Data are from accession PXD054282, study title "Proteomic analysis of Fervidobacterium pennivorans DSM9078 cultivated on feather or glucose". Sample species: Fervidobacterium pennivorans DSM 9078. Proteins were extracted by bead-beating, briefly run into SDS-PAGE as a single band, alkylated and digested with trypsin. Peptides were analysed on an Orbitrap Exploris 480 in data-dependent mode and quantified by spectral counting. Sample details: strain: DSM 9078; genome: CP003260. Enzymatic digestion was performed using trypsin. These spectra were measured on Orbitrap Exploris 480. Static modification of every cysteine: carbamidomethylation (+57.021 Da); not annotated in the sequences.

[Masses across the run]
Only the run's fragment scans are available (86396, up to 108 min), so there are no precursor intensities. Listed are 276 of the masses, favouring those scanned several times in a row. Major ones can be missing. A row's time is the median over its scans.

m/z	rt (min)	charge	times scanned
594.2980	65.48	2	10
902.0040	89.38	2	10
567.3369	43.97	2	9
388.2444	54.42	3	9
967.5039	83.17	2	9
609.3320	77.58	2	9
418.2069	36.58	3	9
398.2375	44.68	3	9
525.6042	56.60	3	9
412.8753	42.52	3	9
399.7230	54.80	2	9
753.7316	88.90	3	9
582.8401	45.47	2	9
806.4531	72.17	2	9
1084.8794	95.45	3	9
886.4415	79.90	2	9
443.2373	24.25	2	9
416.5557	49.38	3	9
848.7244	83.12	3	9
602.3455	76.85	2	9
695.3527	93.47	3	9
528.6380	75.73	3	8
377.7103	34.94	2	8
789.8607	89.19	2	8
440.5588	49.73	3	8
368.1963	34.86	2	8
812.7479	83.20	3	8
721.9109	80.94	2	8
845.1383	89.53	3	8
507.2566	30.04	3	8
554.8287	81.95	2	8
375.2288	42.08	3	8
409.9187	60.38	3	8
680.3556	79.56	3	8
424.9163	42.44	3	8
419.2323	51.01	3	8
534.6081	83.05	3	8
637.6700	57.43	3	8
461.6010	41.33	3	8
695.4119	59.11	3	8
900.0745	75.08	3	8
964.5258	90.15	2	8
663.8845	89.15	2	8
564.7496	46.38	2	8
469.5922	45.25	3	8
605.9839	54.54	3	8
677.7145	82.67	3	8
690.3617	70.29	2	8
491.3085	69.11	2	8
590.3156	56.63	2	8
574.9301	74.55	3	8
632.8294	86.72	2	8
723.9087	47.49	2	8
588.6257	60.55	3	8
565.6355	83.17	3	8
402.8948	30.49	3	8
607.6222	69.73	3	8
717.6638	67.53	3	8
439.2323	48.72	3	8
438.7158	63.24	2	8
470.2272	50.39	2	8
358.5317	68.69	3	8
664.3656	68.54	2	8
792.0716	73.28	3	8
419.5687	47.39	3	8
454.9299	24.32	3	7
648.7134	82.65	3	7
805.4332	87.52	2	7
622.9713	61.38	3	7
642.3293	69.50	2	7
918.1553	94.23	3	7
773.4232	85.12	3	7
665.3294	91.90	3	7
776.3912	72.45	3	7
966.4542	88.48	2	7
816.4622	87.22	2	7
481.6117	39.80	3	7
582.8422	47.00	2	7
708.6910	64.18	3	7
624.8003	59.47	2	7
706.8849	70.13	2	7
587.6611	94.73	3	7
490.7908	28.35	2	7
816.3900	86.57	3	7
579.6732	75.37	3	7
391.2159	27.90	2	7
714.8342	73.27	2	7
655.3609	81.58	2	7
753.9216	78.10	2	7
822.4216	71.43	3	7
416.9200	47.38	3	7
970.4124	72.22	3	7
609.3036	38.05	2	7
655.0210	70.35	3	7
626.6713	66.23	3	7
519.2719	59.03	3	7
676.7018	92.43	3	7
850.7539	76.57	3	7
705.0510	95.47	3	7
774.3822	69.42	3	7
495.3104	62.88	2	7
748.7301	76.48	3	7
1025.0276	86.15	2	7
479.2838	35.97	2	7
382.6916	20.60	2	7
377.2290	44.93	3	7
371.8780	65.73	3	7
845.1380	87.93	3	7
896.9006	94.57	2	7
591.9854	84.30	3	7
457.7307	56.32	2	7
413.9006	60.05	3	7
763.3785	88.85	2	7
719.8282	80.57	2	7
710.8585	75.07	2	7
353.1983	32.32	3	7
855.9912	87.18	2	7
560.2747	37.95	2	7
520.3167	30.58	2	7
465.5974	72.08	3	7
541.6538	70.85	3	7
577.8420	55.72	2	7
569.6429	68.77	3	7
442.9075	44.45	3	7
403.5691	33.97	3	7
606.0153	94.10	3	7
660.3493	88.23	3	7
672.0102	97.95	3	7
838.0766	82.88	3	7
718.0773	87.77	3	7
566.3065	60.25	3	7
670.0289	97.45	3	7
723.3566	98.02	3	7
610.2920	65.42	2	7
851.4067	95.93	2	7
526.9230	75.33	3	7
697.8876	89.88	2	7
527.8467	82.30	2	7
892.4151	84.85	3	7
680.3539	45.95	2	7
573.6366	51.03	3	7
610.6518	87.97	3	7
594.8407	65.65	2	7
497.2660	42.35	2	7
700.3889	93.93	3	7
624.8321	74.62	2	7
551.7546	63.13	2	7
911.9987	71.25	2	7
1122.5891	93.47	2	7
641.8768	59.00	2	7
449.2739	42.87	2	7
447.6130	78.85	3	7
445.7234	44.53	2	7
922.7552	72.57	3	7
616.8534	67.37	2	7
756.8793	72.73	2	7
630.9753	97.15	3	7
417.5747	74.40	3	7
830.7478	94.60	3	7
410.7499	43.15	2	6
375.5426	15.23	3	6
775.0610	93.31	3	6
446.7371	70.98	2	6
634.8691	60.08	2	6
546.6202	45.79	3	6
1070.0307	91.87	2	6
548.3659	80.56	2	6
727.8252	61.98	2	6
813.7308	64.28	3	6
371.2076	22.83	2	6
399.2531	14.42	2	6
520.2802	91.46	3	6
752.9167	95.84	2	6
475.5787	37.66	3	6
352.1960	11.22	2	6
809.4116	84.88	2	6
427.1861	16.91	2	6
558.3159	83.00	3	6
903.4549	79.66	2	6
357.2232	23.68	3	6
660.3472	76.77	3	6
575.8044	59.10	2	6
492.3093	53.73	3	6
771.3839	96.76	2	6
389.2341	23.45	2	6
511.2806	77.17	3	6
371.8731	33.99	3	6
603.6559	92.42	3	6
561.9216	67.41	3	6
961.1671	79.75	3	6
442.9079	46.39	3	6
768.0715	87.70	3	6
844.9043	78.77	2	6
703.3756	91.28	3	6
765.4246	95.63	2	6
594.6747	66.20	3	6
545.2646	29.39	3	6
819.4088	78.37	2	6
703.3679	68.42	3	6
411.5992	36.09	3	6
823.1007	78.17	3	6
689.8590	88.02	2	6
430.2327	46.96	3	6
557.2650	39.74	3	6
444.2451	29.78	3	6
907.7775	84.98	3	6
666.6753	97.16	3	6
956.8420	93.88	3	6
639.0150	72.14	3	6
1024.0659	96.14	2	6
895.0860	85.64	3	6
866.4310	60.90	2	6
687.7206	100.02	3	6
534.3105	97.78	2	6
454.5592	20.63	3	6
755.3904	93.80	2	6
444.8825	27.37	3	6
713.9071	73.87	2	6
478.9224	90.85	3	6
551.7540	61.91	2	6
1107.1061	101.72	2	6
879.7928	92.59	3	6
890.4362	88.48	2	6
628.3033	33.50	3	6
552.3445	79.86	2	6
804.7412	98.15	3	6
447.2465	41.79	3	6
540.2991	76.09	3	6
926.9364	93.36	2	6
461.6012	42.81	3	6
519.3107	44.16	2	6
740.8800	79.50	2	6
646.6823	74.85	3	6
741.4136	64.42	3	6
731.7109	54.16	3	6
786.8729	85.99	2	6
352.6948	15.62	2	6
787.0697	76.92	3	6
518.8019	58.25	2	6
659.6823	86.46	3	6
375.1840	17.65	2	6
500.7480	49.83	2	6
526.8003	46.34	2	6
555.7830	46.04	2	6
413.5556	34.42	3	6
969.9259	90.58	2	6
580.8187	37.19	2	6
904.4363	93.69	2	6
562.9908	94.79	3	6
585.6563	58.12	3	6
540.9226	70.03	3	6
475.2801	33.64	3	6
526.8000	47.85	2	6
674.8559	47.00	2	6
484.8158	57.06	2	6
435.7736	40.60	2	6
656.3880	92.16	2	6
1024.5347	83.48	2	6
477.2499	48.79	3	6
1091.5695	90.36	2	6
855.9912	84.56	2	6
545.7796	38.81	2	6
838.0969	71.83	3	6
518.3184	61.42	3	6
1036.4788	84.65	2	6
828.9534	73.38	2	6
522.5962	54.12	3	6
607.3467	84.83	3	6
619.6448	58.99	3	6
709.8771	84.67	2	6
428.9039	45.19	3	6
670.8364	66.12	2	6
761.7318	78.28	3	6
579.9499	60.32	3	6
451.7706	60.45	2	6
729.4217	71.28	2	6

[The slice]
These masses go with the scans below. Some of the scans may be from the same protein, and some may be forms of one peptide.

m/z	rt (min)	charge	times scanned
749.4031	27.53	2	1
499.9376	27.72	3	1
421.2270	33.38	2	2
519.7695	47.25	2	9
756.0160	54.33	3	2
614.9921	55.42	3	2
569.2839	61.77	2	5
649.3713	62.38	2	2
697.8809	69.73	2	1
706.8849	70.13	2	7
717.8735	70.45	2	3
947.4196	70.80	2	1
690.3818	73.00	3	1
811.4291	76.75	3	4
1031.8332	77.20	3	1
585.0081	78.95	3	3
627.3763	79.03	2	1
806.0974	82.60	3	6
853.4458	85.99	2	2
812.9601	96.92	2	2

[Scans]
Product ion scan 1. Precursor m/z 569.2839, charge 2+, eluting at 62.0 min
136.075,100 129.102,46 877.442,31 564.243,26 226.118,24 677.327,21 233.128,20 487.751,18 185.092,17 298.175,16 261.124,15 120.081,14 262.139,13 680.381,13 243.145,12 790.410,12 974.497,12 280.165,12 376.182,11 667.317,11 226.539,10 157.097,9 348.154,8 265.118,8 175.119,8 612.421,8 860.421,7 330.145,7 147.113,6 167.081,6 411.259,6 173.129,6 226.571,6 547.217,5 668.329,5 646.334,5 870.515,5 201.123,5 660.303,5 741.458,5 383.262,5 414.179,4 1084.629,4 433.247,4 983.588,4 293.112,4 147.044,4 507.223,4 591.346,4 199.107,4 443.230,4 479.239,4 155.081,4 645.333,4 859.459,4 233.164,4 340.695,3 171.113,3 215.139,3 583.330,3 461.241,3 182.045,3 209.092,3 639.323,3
Peak assignments: 136.075 = imm Y, 157.097 = internal-PS-CO, 167.081 = internal-PS-H2O, 171.113 = internal-LG, 173.129 = internal-SL-CO, 185.092 = internal-PS, 201.123 = internal-SL, 233.128 = a2, 243.145 = internal-NK, 261.124 = b2, 262.139 = y2, 280.165 = internal-PSL-H2O, 298.175 = internal-PSL, 330.145 = b3-H2O, 348.154 = b3, 376.182 = y3, 411.259 = internal-PSLL, 433.247 = a4, 443.230 = b4-H2O, 461.241 = b4, 479.239 = y9-NH3^2, 487.751 = y9^2, 507.223 = y4, 547.217 = y5-NH3, 564.243 = y5, 660.303 = y6-NH3, 677.327 = y6, 790.410 = y7, 860.421 = y8-NH3, 877.442 = y8, 974.497 = y9
Top hit: YPSLLGMNKD, confident
From: ABC-type dipeptide transport system, periplasmic component (Ferpe_1462, H9UDD8)

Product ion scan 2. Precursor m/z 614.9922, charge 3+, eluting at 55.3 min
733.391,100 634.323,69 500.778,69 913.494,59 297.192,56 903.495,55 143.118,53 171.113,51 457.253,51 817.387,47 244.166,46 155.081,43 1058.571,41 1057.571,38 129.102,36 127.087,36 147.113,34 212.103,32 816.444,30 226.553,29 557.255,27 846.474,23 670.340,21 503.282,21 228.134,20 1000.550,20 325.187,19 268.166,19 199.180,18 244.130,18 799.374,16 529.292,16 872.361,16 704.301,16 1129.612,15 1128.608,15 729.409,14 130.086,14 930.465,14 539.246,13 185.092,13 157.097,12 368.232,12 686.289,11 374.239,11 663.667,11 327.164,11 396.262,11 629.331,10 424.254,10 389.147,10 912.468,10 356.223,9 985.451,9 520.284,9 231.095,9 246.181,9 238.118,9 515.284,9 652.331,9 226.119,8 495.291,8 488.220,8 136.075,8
Peak assignments: 129.102 = y1-H2O, 130.086 = y1-NH3, 147.113 = y1, 226.119 = internal-AAT-H2O, 244.130 = internal-AAT, 244.166 = y2, 327.164 = internal-PSAA, 457.253 = y9^2, 557.255 = internal-PSAATE, 670.340 = b14-H2O^2, 686.289 = b7-H2O, 704.301 = b7, 729.409 = y7, 799.374 = b8-H2O, 816.444 = y8, 817.387 = b8, 912.468 = b9-H2O, 913.494 = y9, 930.465 = b9
Top hit: GMNKDGTLIPSAATEIPK, probable
From: ABC-type dipeptide transport system, periplasmic component (Ferpe_1462, H9UDD8)

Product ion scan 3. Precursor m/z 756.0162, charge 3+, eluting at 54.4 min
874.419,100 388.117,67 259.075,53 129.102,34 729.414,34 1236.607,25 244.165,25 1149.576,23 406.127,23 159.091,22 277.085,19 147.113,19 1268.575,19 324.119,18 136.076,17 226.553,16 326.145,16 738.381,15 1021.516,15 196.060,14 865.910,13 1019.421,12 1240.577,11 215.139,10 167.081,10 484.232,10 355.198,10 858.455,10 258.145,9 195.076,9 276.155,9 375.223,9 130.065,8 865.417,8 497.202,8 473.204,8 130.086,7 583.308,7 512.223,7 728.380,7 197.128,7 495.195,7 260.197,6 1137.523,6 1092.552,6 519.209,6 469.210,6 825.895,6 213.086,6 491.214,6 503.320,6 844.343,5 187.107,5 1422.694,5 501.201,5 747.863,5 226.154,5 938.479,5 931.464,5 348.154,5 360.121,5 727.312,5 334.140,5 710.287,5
Peak assignments: 129.102 = y1-H2O, 130.086 = y1-NH3, 136.076 = imm Y, 147.113 = y1, 159.091 = imm W, 213.086 = b2-CH4SO, 258.145 = y2-H2O, 259.075 = b2-H2O, 276.155 = y2, 277.085 = b2, 326.145 = internal-PGGN, 355.198 = internal-PEK, 375.223 = y3, 388.117 = b3-H2O, 406.127 = b3, 491.214 = a4, 501.201 = b4-H2O, 503.320 = y4, 512.223 = internal-PGGNW, 519.209 = b4, 583.308 = internal-PEKVE, 729.414 = y6, 825.895 = y15^2, 844.343 = b8, 858.455 = y7, 865.417 = y16-H2O^2, 865.910 = y16-NH3^2, 874.419 = y16^2, 1021.516 = y8, 1092.552 = y9, 1149.576 = y10, 1236.607 = y11, 1422.694 = y12
Top hit: EM[Oxidation]EIPGGNWSGAYEPEKVEK, confident
From: ABC-type dipeptide transport system, periplasmic component (Ferpe_1462, H9UDD8)

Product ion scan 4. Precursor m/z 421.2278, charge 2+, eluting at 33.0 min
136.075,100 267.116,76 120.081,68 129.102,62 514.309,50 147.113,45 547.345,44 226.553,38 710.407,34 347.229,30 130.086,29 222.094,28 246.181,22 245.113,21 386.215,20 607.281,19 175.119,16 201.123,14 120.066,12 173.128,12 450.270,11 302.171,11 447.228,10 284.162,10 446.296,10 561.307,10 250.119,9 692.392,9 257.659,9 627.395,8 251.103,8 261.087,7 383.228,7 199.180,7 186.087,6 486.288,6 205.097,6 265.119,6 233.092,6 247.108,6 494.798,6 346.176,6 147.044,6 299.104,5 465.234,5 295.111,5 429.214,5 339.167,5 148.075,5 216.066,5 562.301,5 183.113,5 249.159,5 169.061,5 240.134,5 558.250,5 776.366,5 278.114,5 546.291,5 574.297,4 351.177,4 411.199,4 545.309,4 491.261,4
Peak assignments: 129.102 = y1-H2O, 130.086 = y1-NH3, 136.075 = imm Y, 147.113 = y1, 246.181 = y2, 267.116 = a2, 284.162 = internal-TVT-H2O, 295.111 = b2, 302.171 = internal-TVT, 347.229 = y3, 446.296 = y4, 465.234 = internal-YTVT, 547.345 = y5, 692.392 = y6-H2O, 710.407 = y6
Top hit: MYTVTVK, confident
From: ABC-type dipeptide transport system, periplasmic component (Ferpe_1462, H9UDD8)

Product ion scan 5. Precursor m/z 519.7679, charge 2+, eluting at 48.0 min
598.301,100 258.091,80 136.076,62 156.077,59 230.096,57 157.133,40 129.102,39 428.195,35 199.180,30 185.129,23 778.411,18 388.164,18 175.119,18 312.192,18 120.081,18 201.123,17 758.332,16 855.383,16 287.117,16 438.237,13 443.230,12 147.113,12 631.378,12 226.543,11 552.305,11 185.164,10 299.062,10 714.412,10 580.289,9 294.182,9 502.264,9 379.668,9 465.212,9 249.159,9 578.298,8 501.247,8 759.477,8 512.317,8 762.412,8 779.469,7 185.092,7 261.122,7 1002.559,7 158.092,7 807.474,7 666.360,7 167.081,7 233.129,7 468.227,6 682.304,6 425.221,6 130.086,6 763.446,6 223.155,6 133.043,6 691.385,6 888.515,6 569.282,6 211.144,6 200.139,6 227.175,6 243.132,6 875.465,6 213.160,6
Relative to scan 1, the neutral mass is about 99.03 Da lighter. Recurring here: that scan's b2. Moved by the same mass: that scan's y5 to 465.212 (y4 here), y6 to 578.298 (y5 here), y7 to 691.385 (y6 here), y8 to 778.411 (y7 here), y9 to 875.465 (y8 here).
Peak assignments: 129.102 = y1-H2O, 130.086 = y1-NH3, 136.076 = imm Y, 147.113 = y1, 233.129 = a2, 261.122 = b2, 438.237 = y8^2, 443.230 = b4-H2O, 465.212 = y4, 578.298 = y5, 691.385 = y6, 714.412 = y7-CH4SO, 778.411 = y7, 875.465 = y8
Top hit: YPSLLGM[Oxidation]NK, confident
From: ABC-type dipeptide transport system, periplasmic component (Ferpe_1462, H9UDD8)
Probable co-eluting peptide: LIEVTNEKTEILR (3+), giving 175.119 = y1, 227.175 = b2, 631.378 = y5, 759.477 = y6, 888.515 = y7, 1002.559 = y8

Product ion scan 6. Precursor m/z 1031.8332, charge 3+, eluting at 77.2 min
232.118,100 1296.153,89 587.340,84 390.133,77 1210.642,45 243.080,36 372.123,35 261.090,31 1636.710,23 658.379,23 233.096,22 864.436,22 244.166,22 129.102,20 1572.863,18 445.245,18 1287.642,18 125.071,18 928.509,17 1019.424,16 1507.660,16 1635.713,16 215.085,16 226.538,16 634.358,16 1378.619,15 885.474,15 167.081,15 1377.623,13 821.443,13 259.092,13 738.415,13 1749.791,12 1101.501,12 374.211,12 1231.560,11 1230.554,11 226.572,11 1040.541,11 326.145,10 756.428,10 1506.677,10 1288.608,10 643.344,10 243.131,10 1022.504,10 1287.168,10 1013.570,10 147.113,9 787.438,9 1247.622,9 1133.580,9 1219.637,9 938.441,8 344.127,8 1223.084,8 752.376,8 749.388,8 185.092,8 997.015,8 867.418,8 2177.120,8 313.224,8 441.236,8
Peak assignments: 129.102 = y1-H2O, 147.113 = y1, 233.096 = a2, 243.080 = b2-H2O, 261.090 = b2, 326.145 = internal-PGGN, 372.123 = b3-H2O, 390.133 = b3, 634.358 = y5, 738.415 = y12^2, 749.388 = y6, 997.015 = y17^2, 1040.541 = y18^2, 1133.580 = y19^2, 1230.554 = b22^2, 1247.622 = y22^2, 1287.642 = y23-NH3^2, 1296.153 = y23^2, 1572.863 = y13
Top hit: EMEIPGGNWSGAYEPEKVEKIDTWTVK, probable
From: ABC-type dipeptide transport system, periplasmic component (Ferpe_1462, H9UDD8)

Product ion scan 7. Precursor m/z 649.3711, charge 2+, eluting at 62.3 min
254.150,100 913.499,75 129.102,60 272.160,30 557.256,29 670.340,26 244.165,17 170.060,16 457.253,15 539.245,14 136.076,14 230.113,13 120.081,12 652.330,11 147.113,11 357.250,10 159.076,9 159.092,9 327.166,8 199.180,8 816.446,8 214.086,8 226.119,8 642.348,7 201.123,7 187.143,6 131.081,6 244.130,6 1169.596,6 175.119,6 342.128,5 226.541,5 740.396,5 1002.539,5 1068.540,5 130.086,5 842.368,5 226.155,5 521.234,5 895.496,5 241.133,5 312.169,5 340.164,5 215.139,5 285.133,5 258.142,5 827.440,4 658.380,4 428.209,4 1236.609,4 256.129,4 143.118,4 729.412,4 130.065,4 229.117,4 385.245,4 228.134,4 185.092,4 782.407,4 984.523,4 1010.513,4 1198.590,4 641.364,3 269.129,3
Relative to scan 2, this peptide measures about 545.23 Da lighter. Shared peaks include scan 2's y1, y2, y7, y8, y9 and y9^2. Shifted by that mass: that scan's b7 to 159.076 (b2 here), b8 to 272.160 (b3 here), b9 to 385.245 (b4 here).
Peak assignments: 129.102 = y1-H2O, 130.086 = y1-NH3, 131.081 = a2, 147.113 = y1, 159.076 = b2, 185.092 = internal-PS, 187.143 = internal-TL-CO, 215.139 = internal-TL, 226.119 = internal-AAT-H2O, 226.155 = y2-H2O, 230.113 = internal-SAA, 244.130 = internal-AAT, 244.165 = y2, 254.150 = b3-H2O, 256.129 = internal-PSA, 272.160 = b3, 327.166 = internal-PSAA, 357.250 = y3, 385.245 = b4, 457.253 = y9^2, 557.256 = internal-PSAATE, 658.380 = y6, 729.412 = y7, 816.446 = y8, 895.496 = y9-H2O, 913.499 = y9
Top hit: GTLIPSAATEIPK, confident
From: ABC-type dipeptide transport system, periplasmic component (Ferpe_1462, H9UDD8)

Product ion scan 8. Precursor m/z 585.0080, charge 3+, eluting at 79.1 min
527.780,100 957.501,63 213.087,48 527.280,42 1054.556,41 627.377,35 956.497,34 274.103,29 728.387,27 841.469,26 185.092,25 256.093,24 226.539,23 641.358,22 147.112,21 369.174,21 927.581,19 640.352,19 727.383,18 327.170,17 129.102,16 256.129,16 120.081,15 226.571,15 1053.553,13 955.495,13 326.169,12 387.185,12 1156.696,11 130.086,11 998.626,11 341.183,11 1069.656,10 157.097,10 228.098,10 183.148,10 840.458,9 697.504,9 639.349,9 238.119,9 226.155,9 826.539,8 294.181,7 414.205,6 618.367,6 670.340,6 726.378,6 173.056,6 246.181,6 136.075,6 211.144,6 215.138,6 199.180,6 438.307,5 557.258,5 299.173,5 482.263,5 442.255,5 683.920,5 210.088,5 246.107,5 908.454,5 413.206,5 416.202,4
Peak assignments: 129.102 = y1-H2O, 130.086 = y1-NH3, 147.112 = y1, 173.056 = b2, 238.119 = internal-PSA-H2O, 246.107 = a3, 246.181 = y2, 256.093 = b3-H2O, 256.129 = internal-PSA, 274.103 = b3, 369.174 = b4-H2O, 387.185 = b4, 438.307 = internal-PKLV, 482.263 = b5-H2O, 557.258 = internal-PSAATE, 618.367 = y12-H2O^2, 627.377 = y12^2, 683.920 = y13^2, 697.504 = y6, 826.539 = y7, 927.581 = y8, 998.626 = y9, 1069.656 = y10, 1156.696 = y11
Top hit: DGTLIPSAATEIPKLVK, confident
From: ABC-type dipeptide transport system, periplasmic component (Ferpe_1462, H9UDD8)

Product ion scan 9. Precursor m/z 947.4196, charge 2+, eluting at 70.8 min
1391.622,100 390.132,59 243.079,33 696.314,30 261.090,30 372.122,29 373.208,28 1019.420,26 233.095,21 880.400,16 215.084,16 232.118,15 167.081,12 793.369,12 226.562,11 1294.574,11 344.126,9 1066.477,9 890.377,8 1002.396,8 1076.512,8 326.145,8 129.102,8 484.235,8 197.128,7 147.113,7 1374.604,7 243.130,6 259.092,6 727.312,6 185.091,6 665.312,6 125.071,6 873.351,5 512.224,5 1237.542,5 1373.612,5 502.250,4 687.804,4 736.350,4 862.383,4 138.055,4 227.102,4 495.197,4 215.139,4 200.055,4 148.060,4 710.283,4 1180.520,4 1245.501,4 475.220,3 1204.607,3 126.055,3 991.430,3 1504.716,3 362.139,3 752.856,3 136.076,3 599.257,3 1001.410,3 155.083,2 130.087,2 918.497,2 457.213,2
Compared with scan 6, the neutral mass is about 1199.65 Da lighter. Recurring here: scan 6's b2, b3 and y1. Shifted by that mass, divided by the ion's charge: scan 6's y13 to 373.208 (y3 here), y23^2 to 696.314 (y13^2 here).
Peak assignments: 129.102 = y1-H2O, 130.087 = y1-NH3, 136.076 = imm Y, 147.113 = y1, 155.083 = internal-PG, 227.102 = internal-EP, 233.095 = a2, 243.079 = b2-H2O, 261.090 = b2, 326.145 = internal-PGGN, 362.139 = a3, 372.122 = b3-H2O, 373.208 = y3, 390.132 = b3, 484.235 = y4-H2O, 502.250 = y4, 512.224 = internal-PGGNW, 599.257 = internal-PGGNWS, 665.312 = y5, 687.804 = y13-NH3^2, 696.314 = y13^2, 736.350 = y6, 752.856 = y14^2, 793.369 = y7, 880.400 = y8, 1066.477 = y9, 1180.520 = y10, 1237.542 = y11, 1294.574 = y12, 1373.612 = y13-H2O, 1391.622 = y13, 1504.716 = y14
Top hit: EMEIPGGNWSGAYEPEK, confident
From: ABC-type dipeptide transport system, periplasmic component (Ferpe_1462, H9UDD8)

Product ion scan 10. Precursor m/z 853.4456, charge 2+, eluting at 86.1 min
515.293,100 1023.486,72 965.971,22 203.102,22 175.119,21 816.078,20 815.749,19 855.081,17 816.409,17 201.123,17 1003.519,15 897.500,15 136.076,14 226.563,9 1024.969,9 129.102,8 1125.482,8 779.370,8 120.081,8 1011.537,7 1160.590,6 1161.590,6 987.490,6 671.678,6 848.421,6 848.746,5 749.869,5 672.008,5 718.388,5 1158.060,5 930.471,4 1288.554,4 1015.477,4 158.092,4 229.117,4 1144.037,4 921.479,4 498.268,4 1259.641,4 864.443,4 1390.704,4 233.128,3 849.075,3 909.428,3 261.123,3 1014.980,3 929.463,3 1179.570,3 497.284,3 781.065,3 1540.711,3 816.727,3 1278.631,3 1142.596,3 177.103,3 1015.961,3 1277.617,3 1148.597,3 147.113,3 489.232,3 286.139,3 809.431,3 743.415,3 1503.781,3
Peak assignments: none made
Top hit: unidentified

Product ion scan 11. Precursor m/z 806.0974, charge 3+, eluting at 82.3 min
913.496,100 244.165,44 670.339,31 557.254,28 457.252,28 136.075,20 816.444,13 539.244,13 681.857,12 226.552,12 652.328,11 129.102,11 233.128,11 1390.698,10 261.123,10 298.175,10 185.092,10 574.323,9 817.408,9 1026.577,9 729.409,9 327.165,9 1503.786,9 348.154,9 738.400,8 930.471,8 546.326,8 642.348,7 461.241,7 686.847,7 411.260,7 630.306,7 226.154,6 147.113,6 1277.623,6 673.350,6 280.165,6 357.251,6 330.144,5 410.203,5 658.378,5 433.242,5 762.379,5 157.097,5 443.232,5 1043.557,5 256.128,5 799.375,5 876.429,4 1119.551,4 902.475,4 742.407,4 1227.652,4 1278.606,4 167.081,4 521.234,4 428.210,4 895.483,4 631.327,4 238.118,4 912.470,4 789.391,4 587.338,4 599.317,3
Compared with scan 2, this peptide measures about 573.32 Da heavier. Recurring here: that scan's y1, y2, y7, y8, y9 and y9^2. Moved by the same mass: that scan's b7 to 1277.623 (b12 here), b8 to 1390.698 (b13 here), b9 to 1503.786 (b14 here).
Peak assignments: 129.102 = y1-H2O, 136.075 = imm Y, 147.113 = y1, 157.097 = internal-PS-CO, 167.081 = internal-PS-H2O, 185.092 = internal-PS, 226.154 = y2-H2O, 233.128 = a2, 238.118 = internal-PSA-H2O, 244.165 = y2, 256.128 = internal-PSA, 261.123 = b2, 280.165 = internal-PSL-H2O, 298.175 = internal-PSL, 327.165 = internal-PSAA, 330.144 = b3-H2O, 348.154 = b3, 357.251 = y3, 411.260 = internal-PSLL, 433.242 = a4, 443.232 = b4-H2O, 457.252 = y9^2, 461.241 = b4, 546.326 = a5, 557.254 = internal-PSAATE, 574.323 = b5, 587.338 = y5, 599.317 = internal-PSLLGM, 630.306 = b12-H2O^2, 658.378 = y6, 686.847 = b13-H2O^2, 729.409 = y7, 762.379 = b7, 816.444 = y8, 876.429 = b8, 895.483 = y9-H2O, 913.496 = y9, 1026.577 = y10, 1119.551 = b10, 1277.623 = b12, 1390.698 = b13, 1503.786 = b14
Top hit: YPSLLGMNKDGTLIPSAATEIPK, confident
From: ABC-type dipeptide transport system, periplasmic component (Ferpe_1462, H9UDD8)

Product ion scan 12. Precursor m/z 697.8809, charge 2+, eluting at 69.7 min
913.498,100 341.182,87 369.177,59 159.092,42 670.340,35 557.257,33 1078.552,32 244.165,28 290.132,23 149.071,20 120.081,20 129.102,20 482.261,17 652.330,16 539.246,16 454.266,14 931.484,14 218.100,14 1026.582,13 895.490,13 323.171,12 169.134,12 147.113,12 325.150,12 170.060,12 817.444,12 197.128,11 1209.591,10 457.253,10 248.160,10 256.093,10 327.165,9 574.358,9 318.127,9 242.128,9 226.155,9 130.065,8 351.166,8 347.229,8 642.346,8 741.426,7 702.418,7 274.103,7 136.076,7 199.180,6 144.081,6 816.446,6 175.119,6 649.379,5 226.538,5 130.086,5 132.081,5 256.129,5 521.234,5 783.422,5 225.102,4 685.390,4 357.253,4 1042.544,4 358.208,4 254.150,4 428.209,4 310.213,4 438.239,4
Peak assignments: 129.102 = y1-H2O, 130.086 = y1-NH3, 147.113 = y1, 226.155 = y2-H2O, 244.165 = y2, 254.150 = internal-GT[Dehydrated]L, 256.093 = b3, 256.129 = internal-PSA, 310.213 = internal-T[Dehydrated]LI, 327.165 = internal-PSAA, 341.182 = a4, 351.166 = b4-H2O, 357.253 = y3, 369.177 = b4, 454.266 = a5, 457.253 = y9^2, 482.261 = b5, 557.257 = internal-PSAATE, 816.446 = y8, 895.490 = y9-H2O, 913.498 = y9, 1026.582 = y10
Top hit: DGT[Dehydrated]LIPSAATEIPK, unlikely; or D[Dehydrated]GTLIPSAATEIPK, unlikely
The peaks do not settle the modification site.
From: ABC-type dipeptide transport system, periplasmic component (Ferpe_1462, H9UDD8), if the peptide is right

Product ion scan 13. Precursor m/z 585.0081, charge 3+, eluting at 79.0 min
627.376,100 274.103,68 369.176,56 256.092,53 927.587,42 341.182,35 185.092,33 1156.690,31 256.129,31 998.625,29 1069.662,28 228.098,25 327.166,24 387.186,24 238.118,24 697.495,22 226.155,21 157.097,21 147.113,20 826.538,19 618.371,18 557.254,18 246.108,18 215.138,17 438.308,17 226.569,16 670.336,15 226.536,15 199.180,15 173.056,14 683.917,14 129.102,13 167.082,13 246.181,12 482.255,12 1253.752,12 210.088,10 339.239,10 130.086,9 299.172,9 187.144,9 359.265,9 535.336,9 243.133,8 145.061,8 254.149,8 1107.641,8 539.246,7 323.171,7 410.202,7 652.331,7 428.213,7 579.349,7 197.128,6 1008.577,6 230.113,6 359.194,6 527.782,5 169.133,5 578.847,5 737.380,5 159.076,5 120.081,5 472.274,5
Same precursor as scan 8 and at about the same time. The peaks in common include scan 8's y6, y7, y8, y9, y10, y11, y12^2 and y13^2.
Peak assignments: 129.102 = y1-H2O, 130.086 = y1-NH3, 145.061 = a2, 147.113 = y1, 157.097 = internal-PS-CO, 159.076 = internal-GT, 167.082 = internal-PS-H2O, 173.056 = b2, 185.092 = internal-PS, 187.144 = internal-TL-CO, 197.128 = internal-TL-H2O, 215.138 = internal-TL, 226.155 = internal-PK, 230.113 = internal-SAA, 238.118 = internal-PSA-H2O, 243.133 = internal-EI, 246.108 = a3, 246.181 = y2, 256.092 = b3-H2O, 256.129 = internal-PSA, 274.103 = b3, 327.166 = internal-PSAA, 339.239 = internal-IPK, 359.194 = a4, 359.265 = y3, 369.176 = b4-H2O, 387.186 = b4, 428.213 = internal-PSAAT, 438.308 = internal-PKLV, 535.336 = y10^2, 557.254 = internal-PSAATE, 578.847 = y11^2, 579.349 = y11^2+i, 618.371 = y12-H2O^2, 627.376 = y12^2, 683.917 = y13^2, 697.495 = y6, 737.380 = b8-H2O, 826.538 = y7, 927.587 = y8, 998.625 = y9, 1069.662 = y10, 1156.690 = y11, 1253.752 = y12
Top hit: DGTLIPSAATEIPKLVK, confident
From: ABC-type dipeptide transport system, periplasmic component (Ferpe_1462, H9UDD8)

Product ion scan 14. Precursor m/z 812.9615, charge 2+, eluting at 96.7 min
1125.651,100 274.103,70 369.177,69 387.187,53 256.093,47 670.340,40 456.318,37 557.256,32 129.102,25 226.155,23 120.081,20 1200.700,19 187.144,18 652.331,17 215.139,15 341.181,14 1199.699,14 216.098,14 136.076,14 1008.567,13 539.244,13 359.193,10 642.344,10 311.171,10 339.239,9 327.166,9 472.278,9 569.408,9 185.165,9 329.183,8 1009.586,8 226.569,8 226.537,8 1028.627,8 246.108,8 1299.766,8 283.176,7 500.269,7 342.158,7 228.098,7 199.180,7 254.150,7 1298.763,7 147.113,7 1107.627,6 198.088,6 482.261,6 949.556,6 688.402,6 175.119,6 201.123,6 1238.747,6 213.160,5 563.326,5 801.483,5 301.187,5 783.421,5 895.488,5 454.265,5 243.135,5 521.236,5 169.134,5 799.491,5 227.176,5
Against scan 8, this peptide measures about 128.09 Da lighter. Recurring here: that scan's b3 and b4. Shifted by that mass, divided by the ion's charge: scan 8's y8 to 799.491 (y7 here), y12^2 to 563.326 (y11^2 here).
Peak assignments: 187.144 = internal-TL-CO, 199.180 = internal-LI-CO, 213.160 = y2-H2O, 215.139 = internal-TL, 226.155 = internal-PK, 227.176 = internal-LI, 243.135 = internal-EI, 246.108 = a3, 256.093 = b3-H2O, 274.103 = b3, 327.166 = internal-PSAA, 339.239 = internal-IPK, 359.193 = a4, 369.177 = b4-H2O, 387.187 = b4, 456.318 = y4, 472.278 = a5, 482.261 = b5-H2O, 500.269 = b5, 557.256 = internal-PSAATE, 563.326 = y11^2, 799.491 = y7, 1125.651 = y11
Top hit: DGTLIPSAATEIPKLV, probable
From: ABC-type dipeptide transport system, periplasmic component (Ferpe_1462, H9UDD8)

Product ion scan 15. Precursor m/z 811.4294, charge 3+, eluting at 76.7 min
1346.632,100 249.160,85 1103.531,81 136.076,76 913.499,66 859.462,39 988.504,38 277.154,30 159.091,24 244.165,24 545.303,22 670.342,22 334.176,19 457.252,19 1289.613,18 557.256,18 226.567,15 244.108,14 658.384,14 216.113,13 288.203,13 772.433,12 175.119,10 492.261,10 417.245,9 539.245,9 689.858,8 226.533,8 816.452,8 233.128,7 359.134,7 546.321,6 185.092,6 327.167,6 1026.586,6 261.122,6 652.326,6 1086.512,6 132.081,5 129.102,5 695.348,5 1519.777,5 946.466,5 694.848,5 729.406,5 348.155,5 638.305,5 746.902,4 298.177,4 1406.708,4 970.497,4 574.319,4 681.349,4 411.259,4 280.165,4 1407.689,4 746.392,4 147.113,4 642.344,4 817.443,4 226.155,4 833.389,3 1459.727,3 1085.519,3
Compared with scan 11, the neutral mass is about 16.00 Da heavier. Recurring here: that scan's y1, y2, y6, y7, y8, y9, y9^2 and y10. Moved by the same mass: that scan's b13 to 1406.708, b14 to 1519.777.
Peak assignments: 129.102 = y1-H2O, 136.076 = imm Y, 147.113 = y1, 226.155 = y2-H2O, 233.128 = a2, 244.165 = y2, 261.122 = b2, 280.165 = internal-PSL-H2O, 298.177 = internal-PSL, 327.167 = internal-PSAA, 348.155 = b3, 411.259 = internal-PSLL, 457.252 = y9^2, 557.256 = internal-PSAATE, 574.319 = b5, 638.305 = b12-H2O^2, 658.384 = y6, 694.848 = b13-H2O^2, 695.348 = b13-NH3^2, 729.406 = y7, 816.452 = y8, 913.499 = y9, 1026.586 = y10, 1406.708 = b13, 1519.777 = b14
Top hit: YPSLLGM[Oxidation]NKDGTLIPSAATEIPK, probable
From: ABC-type dipeptide transport system, periplasmic component (Ferpe_1462, H9UDD8)
Probable co-eluting peptide: YLGWDESNIQELR (2+), giving 175.119 = y1, 277.154 = b2, 288.203 = y2, 334.176 = b3, 417.245 = y3, 545.303 = y4, 772.433 = y6, 859.462 = y7, 988.504 = y8, 1103.531 = y9, 1289.613 = y10, 1346.632 = y11

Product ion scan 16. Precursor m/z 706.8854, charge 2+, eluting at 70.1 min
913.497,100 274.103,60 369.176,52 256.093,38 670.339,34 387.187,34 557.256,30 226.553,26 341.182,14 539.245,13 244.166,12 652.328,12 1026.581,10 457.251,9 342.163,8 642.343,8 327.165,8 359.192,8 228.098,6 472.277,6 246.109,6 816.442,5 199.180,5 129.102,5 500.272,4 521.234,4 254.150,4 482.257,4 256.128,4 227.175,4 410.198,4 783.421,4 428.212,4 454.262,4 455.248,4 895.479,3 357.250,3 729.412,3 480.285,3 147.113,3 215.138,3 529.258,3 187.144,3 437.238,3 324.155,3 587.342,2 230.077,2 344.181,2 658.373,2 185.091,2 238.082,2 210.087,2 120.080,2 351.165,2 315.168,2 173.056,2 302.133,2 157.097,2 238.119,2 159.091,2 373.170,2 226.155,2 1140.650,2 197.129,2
Compared with scan 7, this peptide measures about 115.03 Da heavier. Shared peaks include scan 7's y1, y2, y3, y6, y7, y8, y9 and y9^2. Moved by the same mass: scan 7's b2 to 274.103 (b3 here), b3 to 387.187 (b4 here), b4 to 500.272 (b5 here).
Peak assignments: 129.102 = y1-H2O, 147.113 = y1, 157.097 = internal-PS-CO, 173.056 = b2, 185.091 = internal-PS, 187.144 = internal-TL-CO, 197.129 = internal-TL-H2O, 199.180 = internal-LI-CO, 215.138 = internal-TL, 226.155 = y2-H2O, 227.175 = internal-LI, 238.119 = internal-PSA-H2O, 244.166 = y2, 246.109 = a3, 256.093 = b3-H2O, 256.128 = internal-PSA, 274.103 = b3, 302.133 = internal-ATE, 327.165 = internal-PSAA, 344.181 = internal-TEI, 357.250 = y3, 359.192 = a4, 369.176 = b4-H2O, 373.170 = internal-AATE, 387.187 = b4, 428.212 = internal-PSAAT, 457.251 = y9^2, 472.277 = a5, 482.257 = b5-H2O, 500.272 = b5, 557.256 = internal-PSAATE, 587.342 = y5, 658.373 = y6, 729.412 = y7, 816.442 = y8, 895.479 = y9-H2O, 913.497 = y9, 1026.581 = y10
Top hit: DGTLIPSAATEIPK, confident
From: ABC-type dipeptide transport system, periplasmic component (Ferpe_1462, H9UDD8)

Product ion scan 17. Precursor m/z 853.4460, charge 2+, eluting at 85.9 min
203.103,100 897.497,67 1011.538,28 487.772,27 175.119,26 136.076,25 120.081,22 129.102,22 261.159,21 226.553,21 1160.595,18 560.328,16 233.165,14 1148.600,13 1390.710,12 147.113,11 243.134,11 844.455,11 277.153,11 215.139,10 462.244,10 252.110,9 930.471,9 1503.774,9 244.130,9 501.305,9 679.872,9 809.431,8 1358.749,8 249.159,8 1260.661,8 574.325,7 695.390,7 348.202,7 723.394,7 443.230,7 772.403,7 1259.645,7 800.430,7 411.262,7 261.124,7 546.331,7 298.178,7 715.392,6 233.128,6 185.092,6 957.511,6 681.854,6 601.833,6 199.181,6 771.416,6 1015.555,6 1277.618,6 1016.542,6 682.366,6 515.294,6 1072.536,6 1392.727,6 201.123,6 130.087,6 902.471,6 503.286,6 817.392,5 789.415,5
Against scan 11, the neutral mass is about 710.39 Da lighter. Recurring here: that scan's b2, b5, b12, b13 and b14. Moved by the same mass: that scan's y9 to 203.103 (y2 here).
Peak assignments: 136.076 = imm Y, 185.092 = y2-H2O, 203.103 = y2, 233.128 = a2, 261.124 = b2, 298.178 = y3-H2O, 411.262 = y4-H2O, 443.230 = b4-H2O, 546.331 = a5, 574.325 = b5, 679.872 = y13^2, 723.394 = y14^2, 844.455 = prec-H2O^2, 1277.618 = b12, 1358.749 = y13, 1390.710 = b13, 1503.774 = b14
Top hit: YPSLLGMNKDGTLIPS, likely
From: ABC-type dipeptide transport system, periplasmic component (Ferpe_1462, H9UDD8), if the peptide is right

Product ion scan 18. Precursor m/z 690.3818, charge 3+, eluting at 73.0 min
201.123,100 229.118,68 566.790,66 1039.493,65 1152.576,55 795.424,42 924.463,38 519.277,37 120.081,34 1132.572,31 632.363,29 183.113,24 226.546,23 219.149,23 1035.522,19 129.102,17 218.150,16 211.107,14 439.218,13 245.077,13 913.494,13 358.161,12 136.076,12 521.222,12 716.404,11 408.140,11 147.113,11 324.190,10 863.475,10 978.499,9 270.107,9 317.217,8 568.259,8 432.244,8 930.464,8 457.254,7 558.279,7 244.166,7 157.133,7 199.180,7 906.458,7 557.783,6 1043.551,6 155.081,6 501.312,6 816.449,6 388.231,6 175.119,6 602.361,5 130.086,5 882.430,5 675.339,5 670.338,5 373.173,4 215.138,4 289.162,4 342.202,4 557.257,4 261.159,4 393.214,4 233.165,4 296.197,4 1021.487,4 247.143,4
Relative to scan 2, the neutral mass is about 226.17 Da heavier. Recurring here: scan 2's y1, y2, y8, y9 and y9^2. Moved by the same mass: scan 2's b7 to 930.464 (b9 here), b8 to 1043.551 (b10 here).
Peak assignments: 129.102 = y1-H2O, 130.086 = y1-NH3, 147.113 = y1, 199.180 = a2, 244.166 = y2, 457.254 = y9^2, 816.449 = y8, 913.494 = y9, 930.464 = b9, 1043.551 = b10
Top hit: LLGMNKDGTLIPSAATEIPK, likely
From: ABC-type dipeptide transport system, periplasmic component (Ferpe_1462, H9UDD8), if the peptide is right

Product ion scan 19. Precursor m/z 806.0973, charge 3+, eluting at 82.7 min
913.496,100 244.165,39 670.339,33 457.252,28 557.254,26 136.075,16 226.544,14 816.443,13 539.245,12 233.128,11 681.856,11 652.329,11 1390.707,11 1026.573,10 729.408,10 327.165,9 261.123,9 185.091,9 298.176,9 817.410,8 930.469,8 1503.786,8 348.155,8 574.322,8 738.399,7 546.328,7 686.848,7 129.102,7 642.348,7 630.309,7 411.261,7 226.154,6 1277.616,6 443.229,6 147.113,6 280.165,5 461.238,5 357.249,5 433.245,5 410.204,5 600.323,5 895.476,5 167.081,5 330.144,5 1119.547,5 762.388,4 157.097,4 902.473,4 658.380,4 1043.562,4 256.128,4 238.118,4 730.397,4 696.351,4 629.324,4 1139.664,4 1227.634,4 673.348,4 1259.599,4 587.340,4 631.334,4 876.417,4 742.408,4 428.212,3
The same precursor as scan 11 and at about the same time. Shared peaks include scan 11's y3, y5, y6, y7, y8, y9, y9^2 and y10.
Peak assignments: 129.102 = y1-H2O, 136.075 = imm Y, 147.113 = y1, 157.097 = internal-PS-CO, 167.081 = internal-PS-H2O, 185.091 = internal-PS, 226.154 = y2-H2O, 233.128 = a2, 238.118 = internal-PSA-H2O, 244.165 = y2, 256.128 = internal-PSA, 261.123 = b2, 280.165 = internal-PSL-H2O, 298.176 = internal-PSL, 327.165 = internal-PSAA, 330.144 = b3-H2O, 348.155 = b3, 357.249 = y3, 411.261 = internal-PSLL, 428.212 = internal-PSAAT, 433.245 = a4, 443.229 = b4-H2O, 457.252 = y9^2, 461.238 = b4, 546.328 = a5, 557.254 = internal-PSAATE, 574.322 = b5, 587.340 = y5, 630.309 = b12-H2O^2, 658.380 = y6, 686.848 = b13-H2O^2, 729.408 = y7, 762.388 = b7, 816.443 = y8, 913.496 = y9, 1026.573 = y10, 1119.547 = b10, 1139.664 = y11, 1259.599 = b12-H2O, 1277.616 = b12, 1390.707 = b13, 1503.786 = b14
Top hit: YPSLLGMNKDGTLIPSAATEIPK, confident
From: ABC-type dipeptide transport system, periplasmic component (Ferpe_1462, H9UDD8)

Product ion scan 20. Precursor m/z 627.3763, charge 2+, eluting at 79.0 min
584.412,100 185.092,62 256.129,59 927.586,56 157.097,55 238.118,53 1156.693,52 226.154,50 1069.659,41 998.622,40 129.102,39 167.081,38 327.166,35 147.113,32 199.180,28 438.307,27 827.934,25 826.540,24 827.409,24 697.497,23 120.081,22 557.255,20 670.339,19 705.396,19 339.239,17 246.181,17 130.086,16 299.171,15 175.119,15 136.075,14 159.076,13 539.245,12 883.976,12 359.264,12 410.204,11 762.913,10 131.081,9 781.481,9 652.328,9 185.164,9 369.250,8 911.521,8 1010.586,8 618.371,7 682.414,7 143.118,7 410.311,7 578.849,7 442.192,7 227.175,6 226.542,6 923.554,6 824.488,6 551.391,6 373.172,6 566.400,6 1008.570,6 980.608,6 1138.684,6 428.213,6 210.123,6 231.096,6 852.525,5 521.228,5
Against scan 8, the neutral mass is about 499.26 Da lighter. The peaks in common include that scan's y1, y2, y6, y7, y8, y9, y10 and y11.
Peak assignments: 129.102 = y1-H2O, 130.086 = y1-NH3, 131.081 = internal-SA-CO, 147.113 = y1, 157.097 = a2, 159.076 = internal-SA, 167.081 = b2-H2O, 185.092 = b2, 226.154 = internal-PK, 231.096 = internal-TE, 238.118 = b3-H2O, 246.181 = y2, 256.129 = b3, 299.171 = a4, 327.166 = b4, 339.239 = internal-IPK, 359.264 = y3, 373.172 = internal-AATE, 410.204 = b5-H2O, 428.213 = b5, 438.307 = internal-PKLV, 539.245 = b6-H2O, 557.255 = b6, 578.849 = y11^2, 584.412 = y5, 618.371 = prec-H2O^2, 652.328 = b7-H2O, 670.339 = b7, 697.497 = y6, 826.540 = y7, 927.586 = y8, 980.608 = y9-H2O, 998.622 = y9, 1008.570 = b10, 1069.659 = y10, 1138.684 = y11-H2O, 1156.693 = y11
Top hit: PSAATEIPKLVK, confident
From: ABC-type dipeptide transport system, periplasmic component (Ferpe_1462, H9UDD8)

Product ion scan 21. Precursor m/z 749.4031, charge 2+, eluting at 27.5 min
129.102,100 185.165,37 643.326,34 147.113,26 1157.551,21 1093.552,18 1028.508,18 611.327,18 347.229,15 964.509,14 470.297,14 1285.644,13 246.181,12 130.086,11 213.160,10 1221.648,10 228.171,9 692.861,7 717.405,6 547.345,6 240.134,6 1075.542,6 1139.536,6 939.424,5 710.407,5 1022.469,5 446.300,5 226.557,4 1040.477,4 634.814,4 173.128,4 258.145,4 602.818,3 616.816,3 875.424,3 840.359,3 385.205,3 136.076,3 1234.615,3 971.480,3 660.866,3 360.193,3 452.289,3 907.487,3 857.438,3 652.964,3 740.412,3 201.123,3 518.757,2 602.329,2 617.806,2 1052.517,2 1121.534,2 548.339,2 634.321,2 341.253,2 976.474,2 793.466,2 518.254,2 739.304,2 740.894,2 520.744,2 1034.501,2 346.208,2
Relative to scan 4, this peptide measures about 656.35 Da heavier. Shared peaks include scan 4's y1, y2, y3, y4, y5 and y6.
Peak assignments: 129.102 = y1-H2O, 130.086 = y1-NH3, 136.076 = imm Y, 147.113 = y1, 173.128 = internal-TV-CO, 185.165 = a2, 201.123 = internal-TV, 213.160 = b2, 228.171 = y2-H2O, 240.134 = internal-KE-H2O, 246.181 = y2, 258.145 = internal-KE, 341.253 = b3, 347.229 = y3, 446.300 = y4, 452.289 = b4-H2O, 470.297 = b4, 547.345 = y5, 611.327 = y11-CH4SO^2, 617.806 = b11-H2O^2, 634.321 = y11-H2O^2, 634.814 = y11-NH3^2, 643.326 = y11^2, 660.866 = y12-CH4SO^2, 692.861 = y12^2, 710.407 = y6, 717.405 = prec-CH4SO^2, 740.894 = prec-NH3^2, 857.438 = y7, 907.487 = y8-CH4SO, 964.509 = y9-CH4SO, 971.480 = y8, 1028.508 = y9, 1034.501 = b9-H2O, 1052.517 = b9, 1093.552 = y10-CH4SO, 1139.536 = y10-H2O, 1157.551 = y10, 1221.648 = y11-CH4SO, 1234.615 = b11-H2O, 1285.644 = y11
Top hit: LVKEGNM[Oxidation]YTVTVK, confident
From: ABC-type dipeptide transport system, periplasmic component (Ferpe_1462, H9UDD8)

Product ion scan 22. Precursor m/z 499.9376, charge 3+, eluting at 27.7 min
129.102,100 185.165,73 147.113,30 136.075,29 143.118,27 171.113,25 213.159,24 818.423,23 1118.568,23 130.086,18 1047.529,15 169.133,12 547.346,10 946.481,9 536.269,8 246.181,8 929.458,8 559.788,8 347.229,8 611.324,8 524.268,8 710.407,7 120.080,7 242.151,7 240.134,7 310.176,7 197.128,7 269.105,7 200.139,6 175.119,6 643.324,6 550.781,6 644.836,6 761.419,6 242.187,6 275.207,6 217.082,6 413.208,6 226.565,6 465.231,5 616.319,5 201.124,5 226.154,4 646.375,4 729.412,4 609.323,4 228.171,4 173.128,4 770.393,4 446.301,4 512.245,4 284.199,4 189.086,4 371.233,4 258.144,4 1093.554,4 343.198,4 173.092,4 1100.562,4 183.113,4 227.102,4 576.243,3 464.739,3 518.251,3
Same neutral mass as scan 21, at another charge and at about the same time. Recurring here: that scan's b2, y1, y2, y3, y4, y5, y6 and y11^2.
Peak assignments: 129.102 = y1-H2O, 130.086 = y1-NH3, 136.075 = imm Y, 147.113 = y1, 185.165 = a2, 213.159 = b2, 228.171 = y2-H2O, 246.181 = y2, 347.229 = y3, 446.301 = y4, 465.231 = internal-YTVT, 547.346 = y5, 611.324 = y11-CH4SO^2, 643.324 = y11^2, 710.407 = y6, 770.393 = b7-H2O, 1093.554 = y10-CH4SO
Top hit: LVKEGNM[Oxidation]YTVTVK, confident
From: ABC-type dipeptide transport system, periplasmic component (Ferpe_1462, H9UDD8)

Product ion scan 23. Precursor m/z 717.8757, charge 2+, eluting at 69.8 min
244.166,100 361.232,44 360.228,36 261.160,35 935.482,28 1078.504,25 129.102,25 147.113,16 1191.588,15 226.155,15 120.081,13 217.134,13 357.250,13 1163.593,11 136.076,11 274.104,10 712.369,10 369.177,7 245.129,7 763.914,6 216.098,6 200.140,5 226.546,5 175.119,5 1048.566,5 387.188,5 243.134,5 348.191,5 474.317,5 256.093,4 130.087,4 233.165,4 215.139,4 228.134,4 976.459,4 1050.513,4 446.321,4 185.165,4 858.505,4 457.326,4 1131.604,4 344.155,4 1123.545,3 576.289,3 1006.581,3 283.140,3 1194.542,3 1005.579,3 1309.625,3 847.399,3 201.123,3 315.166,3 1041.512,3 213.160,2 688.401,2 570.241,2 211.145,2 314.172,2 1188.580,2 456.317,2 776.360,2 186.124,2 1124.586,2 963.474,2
Peak assignments: 129.102 = y1-H2O, 130.087 = y1-NH3, 147.113 = y1, 226.155 = y2-H2O, 244.166 = y2, 256.093 = b3-H2O, 274.104 = b3, 357.250 = y3, 369.177 = b4-H2O, 387.188 = b4, 935.482 = y9, 1048.566 = y10, 1050.513 = a11, 1078.504 = b11, 1163.593 = a12, 1191.588 = b12
Top hit: DGTLIPSAATEIPK, carrying a sodium ion in place of a proton (+21.982 Da) at an undetermined site, possible
From: ABC-type dipeptide transport system, periplasmic component (Ferpe_1462, H9UDD8), if the peptide is right

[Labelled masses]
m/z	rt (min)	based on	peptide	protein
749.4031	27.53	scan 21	LVKEGNM[Oxidation]YTVTVK	ABC-type dipeptide transport system, periplasmic component (H9UDD8)
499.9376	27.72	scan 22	LVKEGNM[Oxidation]YTVTVK	ABC-type dipeptide transport system, periplasmic component (H9UDD8)
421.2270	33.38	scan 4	MYTVTVK	ABC-type dipeptide transport system, periplasmic component (H9UDD8)
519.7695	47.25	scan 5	YPSLLGM[Oxidation]NK	ABC-type dipeptide transport system, periplasmic component (H9UDD8)
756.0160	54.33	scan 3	EM[Oxidation]EIPGGNWSGAYEPEKVEK	ABC-type dipeptide transport system, periplasmic component (H9UDD8)
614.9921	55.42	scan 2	GMNKDGTLIPSAATEIPK	ABC-type dipeptide transport system, periplasmic component (H9UDD8)
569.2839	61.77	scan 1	YPSLLGMNKD	ABC-type dipeptide transport system, periplasmic component (H9UDD8)
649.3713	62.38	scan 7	GTLIPSAATEIPK	ABC-type dipeptide transport system, periplasmic component (H9UDD8)
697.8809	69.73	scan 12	DGT[Dehydrated]LIPSAATEIPK (only a guess)	ABC-type dipeptide transport system, periplasmic component (H9UDD8), if the peptide is right
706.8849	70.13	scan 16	DGTLIPSAATEIPK	ABC-type dipeptide transport system, periplasmic component (H9UDD8)
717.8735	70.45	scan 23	DGTLIPSAATEIPK, carrying a sodium ion in place of a proton (+21.982 Da) at an undetermined site (only a guess)	ABC-type dipeptide transport system, periplasmic component (H9UDD8), if the peptide is right
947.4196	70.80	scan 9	EMEIPGGNWSGAYEPEK	ABC-type dipeptide transport system, periplasmic component (H9UDD8)
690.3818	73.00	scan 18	LLGMNKDGTLIPSAATEIPK (uncertain)	ABC-type dipeptide transport system, periplasmic component (H9UDD8), if the peptide is right
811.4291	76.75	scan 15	YPSLLGM[Oxidation]NKDGTLIPSAATEIPK	ABC-type dipeptide transport system, periplasmic component (H9UDD8)
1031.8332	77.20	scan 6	EMEIPGGNWSGAYEPEKVEKIDTWTVK	ABC-type dipeptide transport system, periplasmic component (H9UDD8)
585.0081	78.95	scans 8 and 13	DGTLIPSAATEIPKLVK	ABC-type dipeptide transport system, periplasmic component (H9UDD8)
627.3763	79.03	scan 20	PSAATEIPKLVK	ABC-type dipeptide transport system, periplasmic component (H9UDD8)
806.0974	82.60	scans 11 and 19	YPSLLGMNKDGTLIPSAATEIPK	ABC-type dipeptide transport system, periplasmic component (H9UDD8)
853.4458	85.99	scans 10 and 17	YPSLLGMNKDGTLIPS (uncertain)	ABC-type dipeptide transport system, periplasmic component (H9UDD8), if the peptide is right
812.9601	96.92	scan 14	DGTLIPSAATEIPKLV	ABC-type dipeptide transport system, periplasmic component (H9UDD8)

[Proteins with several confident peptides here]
- Scans 1, 2, 3, 4, 5, 6, 7, 8, 9, 11, 13, 14, 15, 16, 19, 20, 21 and 22: 14 peptides of ABC-type dipeptide transport system, periplasmic component (Ferpe_1462, H9UDD8). These scans cover residues 54-89 and 116-142 of its 604 residues. Scans 12, 17, 18 and 23 may belong here too.